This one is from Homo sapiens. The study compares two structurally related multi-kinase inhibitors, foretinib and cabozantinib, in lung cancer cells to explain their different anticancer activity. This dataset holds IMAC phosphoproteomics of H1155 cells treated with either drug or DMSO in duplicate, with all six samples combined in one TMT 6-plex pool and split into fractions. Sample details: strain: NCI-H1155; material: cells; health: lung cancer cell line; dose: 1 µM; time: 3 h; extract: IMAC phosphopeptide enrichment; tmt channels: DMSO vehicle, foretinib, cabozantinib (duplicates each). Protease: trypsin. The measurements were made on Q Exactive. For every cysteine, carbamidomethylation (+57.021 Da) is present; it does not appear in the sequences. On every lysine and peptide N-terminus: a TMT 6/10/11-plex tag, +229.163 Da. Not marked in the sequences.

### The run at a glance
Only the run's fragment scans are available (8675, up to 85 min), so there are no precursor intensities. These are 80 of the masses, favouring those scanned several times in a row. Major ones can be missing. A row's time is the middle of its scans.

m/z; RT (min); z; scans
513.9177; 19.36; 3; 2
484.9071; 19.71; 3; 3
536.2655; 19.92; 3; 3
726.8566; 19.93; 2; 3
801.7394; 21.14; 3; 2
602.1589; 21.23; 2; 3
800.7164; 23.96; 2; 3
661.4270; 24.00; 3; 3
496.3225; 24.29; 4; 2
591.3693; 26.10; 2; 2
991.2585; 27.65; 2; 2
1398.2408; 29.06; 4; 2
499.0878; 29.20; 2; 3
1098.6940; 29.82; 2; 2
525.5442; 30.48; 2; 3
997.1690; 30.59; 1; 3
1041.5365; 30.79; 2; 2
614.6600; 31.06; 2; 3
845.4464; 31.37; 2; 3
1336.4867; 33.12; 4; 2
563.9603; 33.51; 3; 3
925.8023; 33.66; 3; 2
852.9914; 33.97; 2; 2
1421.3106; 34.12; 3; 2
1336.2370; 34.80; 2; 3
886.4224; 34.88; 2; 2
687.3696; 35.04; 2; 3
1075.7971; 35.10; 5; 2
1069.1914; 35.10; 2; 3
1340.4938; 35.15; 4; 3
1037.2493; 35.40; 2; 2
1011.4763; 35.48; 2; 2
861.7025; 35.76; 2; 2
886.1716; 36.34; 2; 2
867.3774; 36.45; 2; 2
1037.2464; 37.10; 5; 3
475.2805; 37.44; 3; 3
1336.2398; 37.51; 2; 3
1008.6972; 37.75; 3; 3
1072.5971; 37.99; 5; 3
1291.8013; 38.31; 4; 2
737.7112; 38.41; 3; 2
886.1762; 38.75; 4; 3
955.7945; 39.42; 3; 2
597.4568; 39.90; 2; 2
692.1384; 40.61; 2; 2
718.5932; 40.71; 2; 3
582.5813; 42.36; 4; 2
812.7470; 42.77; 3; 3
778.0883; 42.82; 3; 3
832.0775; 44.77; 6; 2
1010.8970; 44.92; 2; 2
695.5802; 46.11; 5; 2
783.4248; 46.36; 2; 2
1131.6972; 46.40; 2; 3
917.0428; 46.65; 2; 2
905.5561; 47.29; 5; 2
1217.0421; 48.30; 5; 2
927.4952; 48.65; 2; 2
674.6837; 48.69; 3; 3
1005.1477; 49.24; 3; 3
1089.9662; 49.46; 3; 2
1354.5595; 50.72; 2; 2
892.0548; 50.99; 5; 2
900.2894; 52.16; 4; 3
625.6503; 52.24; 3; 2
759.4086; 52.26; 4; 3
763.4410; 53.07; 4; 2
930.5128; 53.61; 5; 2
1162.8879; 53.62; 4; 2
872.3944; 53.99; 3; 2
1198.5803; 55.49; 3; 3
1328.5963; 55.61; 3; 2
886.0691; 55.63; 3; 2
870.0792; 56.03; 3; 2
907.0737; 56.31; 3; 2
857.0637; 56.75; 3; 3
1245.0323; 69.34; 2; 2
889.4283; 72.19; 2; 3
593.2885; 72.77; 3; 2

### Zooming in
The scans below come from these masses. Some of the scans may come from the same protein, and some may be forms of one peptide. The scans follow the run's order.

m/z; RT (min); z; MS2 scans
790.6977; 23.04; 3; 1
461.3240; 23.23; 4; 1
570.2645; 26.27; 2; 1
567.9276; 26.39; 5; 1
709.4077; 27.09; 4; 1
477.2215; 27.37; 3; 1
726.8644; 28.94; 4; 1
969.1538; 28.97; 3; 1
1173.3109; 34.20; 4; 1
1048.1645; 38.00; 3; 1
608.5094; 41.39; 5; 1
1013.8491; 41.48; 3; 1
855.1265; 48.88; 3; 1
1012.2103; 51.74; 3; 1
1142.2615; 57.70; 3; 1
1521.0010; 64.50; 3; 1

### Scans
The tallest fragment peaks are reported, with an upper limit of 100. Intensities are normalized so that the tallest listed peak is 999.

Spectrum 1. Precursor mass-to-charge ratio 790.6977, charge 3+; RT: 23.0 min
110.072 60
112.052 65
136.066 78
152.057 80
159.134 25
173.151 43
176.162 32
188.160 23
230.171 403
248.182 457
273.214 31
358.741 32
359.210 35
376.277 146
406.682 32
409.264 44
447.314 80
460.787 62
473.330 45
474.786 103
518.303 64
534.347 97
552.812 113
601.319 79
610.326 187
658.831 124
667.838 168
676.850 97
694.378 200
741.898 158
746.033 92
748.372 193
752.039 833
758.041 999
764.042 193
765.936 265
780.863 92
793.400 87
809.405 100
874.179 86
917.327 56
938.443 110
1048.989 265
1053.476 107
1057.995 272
Suggested sequence: EKTMSS(ph)DDEDCSAK
ID confidence: good
Other candidates: EKTMS(ph)SDDEDCSAK, speculative
What each peak is for the first candidate: 758.041 is precursor-H3PO4 3+ | 230.171 is tag ion | 694.378 is y4 | 610.326 is b7-H3PO4 2+ | 667.838 is b8-H3PO4 2+ | 376.277 is y1 | 552.812 is b6-H3PO4 2+ | 938.443 is y6 | 1053.476 is y7 | 474.786 is b4 2+ | 809.405 is y5 | 534.347 is y3 | 447.314 is y2 | 518.303 is b5 2+ | 409.264 is b3 2+ | 358.741 is b2 2+

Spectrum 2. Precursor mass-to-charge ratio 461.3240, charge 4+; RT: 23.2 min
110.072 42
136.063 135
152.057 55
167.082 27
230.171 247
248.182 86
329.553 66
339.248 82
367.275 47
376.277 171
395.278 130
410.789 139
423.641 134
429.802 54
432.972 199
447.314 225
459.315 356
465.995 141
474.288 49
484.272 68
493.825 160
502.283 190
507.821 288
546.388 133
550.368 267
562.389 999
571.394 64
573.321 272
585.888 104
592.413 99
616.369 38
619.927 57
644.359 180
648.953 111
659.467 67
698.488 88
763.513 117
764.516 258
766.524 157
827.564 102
Suggested sequence: AKKPALVAK
ID confidence: firm
Other candidates: none close
What each peak is: 230.171 is tag ion | 447.314 is y2 | 432.972 is b6 3+ | 376.277 is y1 | 465.995 is b7 3+ | 546.388 is y3 | 395.278 is b5 3+ | 648.953 is b6 2+ | 827.564 is y6 | 592.413 is b5 2+ | 698.488 is b7 2+ | 339.248 is b3 3+ | 659.467 is y4

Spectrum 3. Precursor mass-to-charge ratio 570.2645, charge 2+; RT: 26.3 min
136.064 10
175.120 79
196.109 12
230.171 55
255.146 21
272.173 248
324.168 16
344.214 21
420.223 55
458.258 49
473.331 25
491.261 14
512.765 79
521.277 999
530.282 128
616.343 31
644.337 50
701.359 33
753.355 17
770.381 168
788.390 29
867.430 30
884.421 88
Suggested sequence: NNWGS(ph)PR
ID confidence: firm
Other candidates: none close
What each peak is: 521.277 is precursor-H3PO4 2+ | 272.173 is y2 | 770.381 is b5-H3PO4 | 175.120 is y1 | 230.171 is tag ion | 644.337 is b3 | 458.258 is b2 | 701.359 is b4 | 616.343 is a3 | 867.430 is b6-H3PO4 | 344.214 is b1 | 255.146 is y2-NH3

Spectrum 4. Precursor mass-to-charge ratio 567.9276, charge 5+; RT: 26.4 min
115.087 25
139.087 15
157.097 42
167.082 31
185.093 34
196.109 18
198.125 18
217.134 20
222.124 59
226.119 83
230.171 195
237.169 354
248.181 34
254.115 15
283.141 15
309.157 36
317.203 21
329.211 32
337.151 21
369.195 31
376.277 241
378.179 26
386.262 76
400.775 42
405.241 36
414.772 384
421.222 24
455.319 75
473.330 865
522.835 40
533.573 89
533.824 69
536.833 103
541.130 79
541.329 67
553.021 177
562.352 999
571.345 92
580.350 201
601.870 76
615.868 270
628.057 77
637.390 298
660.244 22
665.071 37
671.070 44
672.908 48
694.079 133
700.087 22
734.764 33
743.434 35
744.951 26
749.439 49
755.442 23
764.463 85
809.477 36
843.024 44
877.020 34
Suggested sequence: SGPKPFSAPKPQTSPS(ph)PK selected as M+1
ID confidence: tentative
Other candidates: SGPKPFSAPKPQTS(ph)PSPK selected as M+1, speculative
What each peak is for the first candidate: 562.352 is b10 3+ | 473.330 is y2 | 414.772 is b4 2+ | 237.169 is y2 2+ | 637.390 is b12 3+ | 615.868 is b8 2+ | 376.277 is y1 | 580.350 is b7 2+ | 230.171 is tag ion | 536.833 is b6 2+ | 571.345 is b7-H2O 2+ | 226.119 is int PQ | 455.319 is y2-H2O | 671.070 is b13 3+ | 843.024 is b10 2+ | 157.097 is int SP-CO | 185.093 is int SP | 167.082 is int SP-H2O | 369.195 is y4 2+ | 700.087 is b14 3+ | 317.203 is b1 | 198.125 is int PQ-CO

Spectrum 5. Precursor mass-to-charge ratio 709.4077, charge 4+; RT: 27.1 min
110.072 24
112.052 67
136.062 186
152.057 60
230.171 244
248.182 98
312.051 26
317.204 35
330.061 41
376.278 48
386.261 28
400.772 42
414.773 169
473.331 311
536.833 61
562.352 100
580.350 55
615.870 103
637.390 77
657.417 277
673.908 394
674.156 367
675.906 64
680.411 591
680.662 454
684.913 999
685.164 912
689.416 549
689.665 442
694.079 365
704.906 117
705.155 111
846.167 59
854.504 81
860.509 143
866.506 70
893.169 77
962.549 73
Suggested sequence: SGPKPFSAPKPQTS(ph)PSPK
ID confidence: good
Other candidates: SGPKPFSAPKPQT(ph)SPSPK, speculative
What each peak is for the first candidate: 684.913 is precursor-H3PO4 4+ | 685.164 is precursor-H3PO4 4+ M+1 | 473.331 is y2 | 657.417 is y4 | 230.171 is tag ion | 414.773 is b4 2+ | 704.906 is precursor-H2O 4+ | 705.155 is precursor-NH3 4+ | 615.870 is b8 2+ | 562.352 is b10 3+ | 637.390 is b12 3+ | 536.833 is b6 2+ | 580.350 is b7 2+ | 376.278 is y1 | 317.204 is b1

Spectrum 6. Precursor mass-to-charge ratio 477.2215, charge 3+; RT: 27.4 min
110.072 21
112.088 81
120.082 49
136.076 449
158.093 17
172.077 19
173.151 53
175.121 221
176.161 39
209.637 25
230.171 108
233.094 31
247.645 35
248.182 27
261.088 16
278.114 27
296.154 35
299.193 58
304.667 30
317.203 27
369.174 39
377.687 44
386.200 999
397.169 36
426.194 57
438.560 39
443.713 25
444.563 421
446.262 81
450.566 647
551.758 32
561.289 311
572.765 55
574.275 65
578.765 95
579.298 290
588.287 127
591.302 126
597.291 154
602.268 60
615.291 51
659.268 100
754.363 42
Suggested sequence: S(ph)FDYNYRR
ID confidence: firm
Other candidates: none close
What each peak is: 386.200 is y5 2+ | 136.076 is imm(Y) | 444.563 is precursor-H3PO4 3+ | 561.289 is b3-H3PO4 | 175.121 is y1 | 591.302 is y4-NH3 | 230.171 is tag ion | 659.268 is b3 | 446.262 is b2-H3PO4 | 112.088 is imm(R-NH3) | 120.082 is imm(F) | 377.687 is y5-NH3 2+ | 754.363 is y5-NH3 | 369.174 is a1 | 397.169 is b1 | 296.154 is y4-NH3 2+ | 247.645 is y3 2+ | 304.667 is y4 2+ | 278.114 is int YN | 443.713 is y6 2+ | 158.093 is y1-NH3

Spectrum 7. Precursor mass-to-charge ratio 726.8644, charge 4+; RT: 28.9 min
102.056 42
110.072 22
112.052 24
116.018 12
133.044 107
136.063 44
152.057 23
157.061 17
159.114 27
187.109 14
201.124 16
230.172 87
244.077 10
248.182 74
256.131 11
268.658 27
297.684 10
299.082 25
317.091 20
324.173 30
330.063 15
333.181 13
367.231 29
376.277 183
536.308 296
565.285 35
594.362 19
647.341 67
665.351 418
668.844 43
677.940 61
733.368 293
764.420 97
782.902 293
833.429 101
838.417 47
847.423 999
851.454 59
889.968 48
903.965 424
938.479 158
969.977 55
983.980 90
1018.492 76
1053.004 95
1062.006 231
Suggested sequence: HQVLNDRDEEVELCSSVECK
ID confidence: firm
Other candidates: none close
What each peak is: 847.423 is b12 2+ | 903.965 is b13 2+ | 665.351 is y3 | 536.308 is y2 | 733.368 is b10 2+ | 782.902 is b11 2+ | 1062.006 is b16-H2O 2+ | 376.277 is y1 | 938.479 is y6 | 133.044 is imm(C(cam)) | 764.420 is y4 | 983.980 is b14 2+ | 230.172 is tag ion | 1018.492 is b15-H2O 2+ | 647.341 is y3-H2O | 851.454 is y5 | 838.417 is b12-H2O 2+ | 668.844 is b9 2+ | 102.056 is imm(E) | 565.285 is b12 3+ | 324.173 is y3-H2O 2+ | 367.231 is b1 | 159.114 is int SV-CO | 268.658 is y2 2+ | 110.072 is imm(H) | 594.362 is b3 | 187.109 is int SV | 333.181 is y3 2+ | 297.684 is b3 2+

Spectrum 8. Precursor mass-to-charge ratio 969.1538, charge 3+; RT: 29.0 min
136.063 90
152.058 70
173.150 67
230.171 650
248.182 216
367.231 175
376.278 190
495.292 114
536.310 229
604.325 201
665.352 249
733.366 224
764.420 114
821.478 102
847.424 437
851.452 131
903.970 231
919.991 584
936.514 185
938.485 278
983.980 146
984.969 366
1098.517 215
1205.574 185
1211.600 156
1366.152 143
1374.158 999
Suggested sequence: HQVLNDRDEEVELCSSVECK selected as M+1
ID confidence: firm
Other candidates: none close
What each peak is: 230.171 is tag ion | 847.424 is b12 2+ | 984.969 is y14 2+ | 938.485 is y6 | 665.352 is y3 | 903.970 is b13 2+ | 536.310 is y2 | 733.366 is b10 2+ | 1098.517 is y7 | 604.325 is b8 2+ | 376.278 is y1 | 936.514 is b6 | 1205.574 is y18 2+ | 367.231 is b1 | 1211.600 is y8 | 983.980 is b14 2+ | 851.452 is y5 | 764.420 is y4 | 495.292 is b2

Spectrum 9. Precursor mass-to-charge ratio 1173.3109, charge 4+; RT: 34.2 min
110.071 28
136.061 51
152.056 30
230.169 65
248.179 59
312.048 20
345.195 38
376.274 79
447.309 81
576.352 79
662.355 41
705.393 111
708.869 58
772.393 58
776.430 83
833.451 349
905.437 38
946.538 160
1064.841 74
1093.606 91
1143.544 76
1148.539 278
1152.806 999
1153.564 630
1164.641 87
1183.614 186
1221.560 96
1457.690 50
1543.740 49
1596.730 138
Suggested sequence: DRVHHEPQLSDKVHNDAQS(ph)FDYDHDAFLGAEEAK selected as M+2
ID confidence: fair
Other candidates: DRVHHEPQLSDKVHNDAQ(deam)S(ph)FDYDHDAFLGAEEAK selected as M+1, speculative; DRVHHEPQLSDKVHNDAQSFDY(ph)DHDAFLGAEEAK selected as M+2, speculative
What each peak is for the first candidate: 833.451 is y6 | 1183.614 is b16 2+ | 946.538 is y7 | 705.393 is y4 | 1093.606 is y8 | 1164.641 is y9 | 776.430 is y5 | 447.309 is y2 | 576.352 is y3 | 376.274 is y1 | 230.169 is tag ion | 708.869 is y11 2+ | 772.393 is b11 2+ | 662.355 is b9-H2O 2+ | 345.195 is b1 | 110.071 is imm(H)

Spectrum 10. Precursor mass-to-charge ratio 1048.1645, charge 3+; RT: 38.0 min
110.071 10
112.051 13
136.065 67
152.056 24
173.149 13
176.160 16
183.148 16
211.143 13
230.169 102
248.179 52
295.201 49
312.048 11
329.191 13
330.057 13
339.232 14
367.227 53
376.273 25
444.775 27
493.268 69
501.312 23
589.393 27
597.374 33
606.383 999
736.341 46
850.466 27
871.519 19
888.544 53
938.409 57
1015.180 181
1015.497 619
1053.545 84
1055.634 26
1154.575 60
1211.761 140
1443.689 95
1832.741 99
Suggested sequence: HGS(ph)GADSDYENTQSGDPLLGLEGKR selected as M+1
ID confidence: good
Other candidates: none close
What each peak is: 606.383 is y9 2+ | 1015.180 is precursor-H3PO4 3+ | 1211.761 is y9 | 230.169 is tag ion | 1832.741 is b16-H3PO4 | 1053.545 is y17 2+ | 493.268 is b3-H3PO4 | 1154.575 is y19 2+ | 938.409 is b8-H3PO4 | 888.544 is y6 | 367.227 is b1 | 295.201 is y3 2+ | 597.374 is y9-H2O 2+ | 850.466 is y14 2+ | 444.775 is y6 2+ | 589.393 is y3 | 501.312 is y7 2+ | 871.519 is y6-NH3 | 183.148 is int PL-CO | 339.232 is a1 | 211.143 is int PL | 110.071 is imm(H)

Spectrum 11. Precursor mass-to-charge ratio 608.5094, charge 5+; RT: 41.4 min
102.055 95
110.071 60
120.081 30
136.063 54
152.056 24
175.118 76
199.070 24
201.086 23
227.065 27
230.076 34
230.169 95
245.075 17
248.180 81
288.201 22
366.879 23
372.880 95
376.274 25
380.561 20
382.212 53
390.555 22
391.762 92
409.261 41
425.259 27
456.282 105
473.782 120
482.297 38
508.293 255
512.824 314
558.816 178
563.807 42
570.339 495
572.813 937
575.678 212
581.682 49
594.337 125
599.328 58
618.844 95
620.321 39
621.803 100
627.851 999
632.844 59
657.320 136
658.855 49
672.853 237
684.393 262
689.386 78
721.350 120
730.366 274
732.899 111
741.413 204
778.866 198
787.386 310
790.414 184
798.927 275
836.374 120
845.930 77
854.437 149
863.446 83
Suggested sequence: KETES(ph)EAEDNLDDLEKHLR
ID confidence: firm
Other candidates: none close
What each peak is: 627.851 is y8 2+ | 572.813 is b6-H3PO4 2+ | 570.339 is y7 2+ | 512.824 is y6 2+ | 787.386 is b10-H3PO4 2+ | 798.927 is y11 2+ | 730.366 is b9-H3PO4 2+ | 684.393 is y9 2+ | 508.293 is b5-H3PO4 2+ | 672.853 is b8-H3PO4 2+ | 741.413 is y10 2+ | 790.414 is y11-NH3 2+ | 854.437 is y12-H2O 2+ | 657.320 is b7 2+ | 473.782 is b4 2+ | 836.374 is b10 2+ | 732.899 is y10-NH3 2+ | 456.282 is y5 2+ | 621.803 is b6 2+ | 618.844 is y8-H2O 2+ | 102.055 is imm(E) | 230.169 is tag ion | 391.762 is y4 2+ | 863.446 is y12 2+ | 175.118 is y1 | 110.071 is imm(H) | 409.261 is b3 2+ | 230.076 is int DN | 227.065 is int ED-H2O | 425.259 is y3 | 201.086 is int EA | 288.201 is y2 | 380.561 is y7 3+ | 245.075 is int ED

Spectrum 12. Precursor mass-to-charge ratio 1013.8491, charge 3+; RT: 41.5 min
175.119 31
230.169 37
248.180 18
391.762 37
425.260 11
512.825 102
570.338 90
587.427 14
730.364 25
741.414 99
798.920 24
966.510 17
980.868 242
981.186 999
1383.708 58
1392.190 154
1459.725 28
Suggested sequence: KETES(ph)EAEDNLDDLEKHLR selected as M+1
ID confidence: tentative
Other candidates: KET(ph)ESEAEDNLDDLEKHLR selected as M+1, speculative
What each peak is for the first candidate: 512.825 is y6 2+ | 741.414 is y10 2+ | 570.338 is y7 2+ | 1383.708 is b18-H3PO4 2+ | 391.762 is y4 2+ | 230.169 is tag ion | 175.119 is y1 | 1459.725 is b9-H3PO4 | 730.364 is b9-H3PO4 2+ | 798.920 is y11 2+ | 587.427 is b1 | 425.260 is y3

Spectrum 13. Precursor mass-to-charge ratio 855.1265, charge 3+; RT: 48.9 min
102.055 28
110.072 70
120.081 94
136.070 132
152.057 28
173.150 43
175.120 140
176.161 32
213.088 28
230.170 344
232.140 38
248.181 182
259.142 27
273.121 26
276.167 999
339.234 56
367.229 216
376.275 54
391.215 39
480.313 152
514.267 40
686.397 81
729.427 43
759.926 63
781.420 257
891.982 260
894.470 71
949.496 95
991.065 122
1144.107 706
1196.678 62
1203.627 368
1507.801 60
Suggested sequence: HLWDYTFGPEKLNIDTR
ID confidence: firm
Other candidates: none close
What each peak is: 276.167 is y2 | 230.170 is tag ion | 891.982 is y13 2+ | 781.420 is b4 | 367.229 is b1 | 480.313 is b2 | 175.120 is y1 | 949.496 is y14 2+ | 120.081 is imm(F) | 686.397 is y10 2+ | 110.072 is imm(H) | 759.926 is y11 2+ | 339.234 is a1 | 514.267 is b6-H2O 2+ | 391.215 is b4 2+ | 102.055 is imm(E) | 259.142 is y2-NH3

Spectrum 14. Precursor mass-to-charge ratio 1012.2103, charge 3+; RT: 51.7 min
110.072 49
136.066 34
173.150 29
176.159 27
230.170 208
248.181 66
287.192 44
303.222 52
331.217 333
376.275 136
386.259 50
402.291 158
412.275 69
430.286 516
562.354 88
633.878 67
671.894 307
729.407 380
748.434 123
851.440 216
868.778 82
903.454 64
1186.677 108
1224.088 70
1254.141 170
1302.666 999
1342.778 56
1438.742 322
Suggested sequence: TVPPETLHIDEDDRPELVWWK selected as M+1
ID confidence: firm
Other candidates: none close
What each peak is: 1302.666 is y19 2+ | 430.286 is b2 | 729.407 is y9 2+ | 331.217 is b1 | 671.894 is y8 2+ | 851.440 is y11 2+ | 230.170 is tag ion | 1254.141 is y18 2+ | 402.291 is a2 | 376.275 is y1 | 748.434 is y3 | 1186.677 is y7 | 562.354 is y2 | 868.778 is y19 3+ | 412.275 is b2-H2O | 1342.778 is y8 | 303.222 is a1 | 110.072 is imm(H)

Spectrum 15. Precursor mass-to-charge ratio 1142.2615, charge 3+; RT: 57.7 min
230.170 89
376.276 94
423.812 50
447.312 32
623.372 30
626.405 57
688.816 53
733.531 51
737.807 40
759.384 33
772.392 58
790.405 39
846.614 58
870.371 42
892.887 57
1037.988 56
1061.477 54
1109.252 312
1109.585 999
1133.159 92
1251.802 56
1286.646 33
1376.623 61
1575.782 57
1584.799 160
Suggested sequence: ARS(ph)MDSSDLSDGAVTLQEYLELKK selected as M+1
ID confidence: tentative
Other candidates: ARSMDS(ph)SDLSDGAVTLQEYLELKK selected as M+1, speculative; ARSMDSS(ph)DLSDGAVTLQEYLELKK selected as M+1, speculative
What each peak is for the first candidate: 376.276 is y1 | 1133.159 is y16 2+ | 230.170 is tag ion | 1376.623 is b11-H3PO4 | 772.392 is b5-H3PO4 | 846.614 is y3 | 626.405 is y6 2+ | 892.887 is b15-H2O 2+ | 1251.802 is y6 | 1037.988 is b18-H3PO4 2+ | 1061.477 is b8-H3PO4 | 688.816 is b11-H3PO4 2+ | 733.531 is y2 | 423.812 is y3 2+ | 870.371 is b5 | 737.807 is b11 2+

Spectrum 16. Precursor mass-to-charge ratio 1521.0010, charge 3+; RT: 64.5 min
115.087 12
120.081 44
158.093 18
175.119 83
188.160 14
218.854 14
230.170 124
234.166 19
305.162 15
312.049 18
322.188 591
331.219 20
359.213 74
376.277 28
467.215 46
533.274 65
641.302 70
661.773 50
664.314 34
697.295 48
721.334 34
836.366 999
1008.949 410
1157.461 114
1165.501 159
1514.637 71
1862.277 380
Suggested sequence: ESSMGDPMEEALALCSGSFPTDKEEEDEEEEFGDFR selected as M+3
ID confidence: good
Other candidates: none close
What each peak is: 836.366 is b6 | 322.188 is y2 | 1008.949 is y14 2+ | 1165.501 is y17 2+ | 230.170 is tag ion | 1157.461 is y9 | 175.119 is y1 | 359.213 is b1 | 641.302 is y5 | 533.274 is b3 | 120.081 is imm(F) | 664.314 is b4 | 721.334 is b5 | 331.219 is a1 | 158.093 is y1-NH3 | 305.162 is y2-NH3

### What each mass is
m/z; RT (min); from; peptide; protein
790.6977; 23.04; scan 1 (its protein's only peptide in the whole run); EKTMSS(ph)DDEDCSAK (site uncertain); INTS10 (rests on one peptide)
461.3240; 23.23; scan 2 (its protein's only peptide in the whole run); AKKPALVAK; EEF1D (or a close relative) (rests on one peptide)
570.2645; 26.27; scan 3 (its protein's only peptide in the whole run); NNWGS(ph)PR; ITGA7 (rests on one peptide)
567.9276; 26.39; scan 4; SGPKPFSAPKPQTSPS(ph)PK selected as M+1 (site uncertain); CAP1
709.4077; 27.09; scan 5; SGPKPFSAPKPQTS(ph)PSPK (site uncertain); CAP1
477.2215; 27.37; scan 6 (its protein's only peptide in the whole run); S(ph)FDYNYRR; SRSF10 (rests on one peptide)
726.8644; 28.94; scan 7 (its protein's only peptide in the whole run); HQVLNDRDEEVELCSSVECK; CLUH (rests on one peptide)
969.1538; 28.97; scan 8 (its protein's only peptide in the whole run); HQVLNDRDEEVELCSSVECK selected as M+1; CLUH (rests on one peptide)
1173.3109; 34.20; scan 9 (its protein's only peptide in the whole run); DRVHHEPQLSDKVHNDAQS(ph)FDYDHDAFLGAEEAK selected as M+2 (modification uncertain); CALU (rests on one peptide)
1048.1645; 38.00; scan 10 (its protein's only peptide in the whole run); HGS(ph)GADSDYENTQSGDPLLGLEGKR selected as M+1; GIT1 (rests on one peptide)
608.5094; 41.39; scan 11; KETES(ph)EAEDNLDDLEKHLR; SRRM1
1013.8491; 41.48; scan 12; KETES(ph)EAEDNLDDLEKHLR selected as M+1 (site uncertain); SRRM1
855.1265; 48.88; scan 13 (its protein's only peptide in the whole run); HLWDYTFGPEKLNIDTR; ACTR2 (rests on one peptide)
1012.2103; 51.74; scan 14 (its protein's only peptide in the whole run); TVPPETLHIDEDDRPELVWWK selected as M+1; IPO8 (rests on one peptide)
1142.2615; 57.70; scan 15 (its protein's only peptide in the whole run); ARS(ph)MDSSDLSDGAVTLQEYLELKK selected as M+1 (site uncertain); GIT1 (rests on one peptide)
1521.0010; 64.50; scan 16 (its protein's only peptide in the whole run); ESSMGDPMEEALALCSGSFPTDKEEEDEEEEFGDFR selected as M+3; CLSPN (rests on one peptide)

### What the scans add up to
- Scans 10 and 15: 2 peptides of ARF GTPase-activating protein GIT1 (GIT1, Q9Y2X7). These scans cover residues 408-431 and 590-614 of its 761 residues.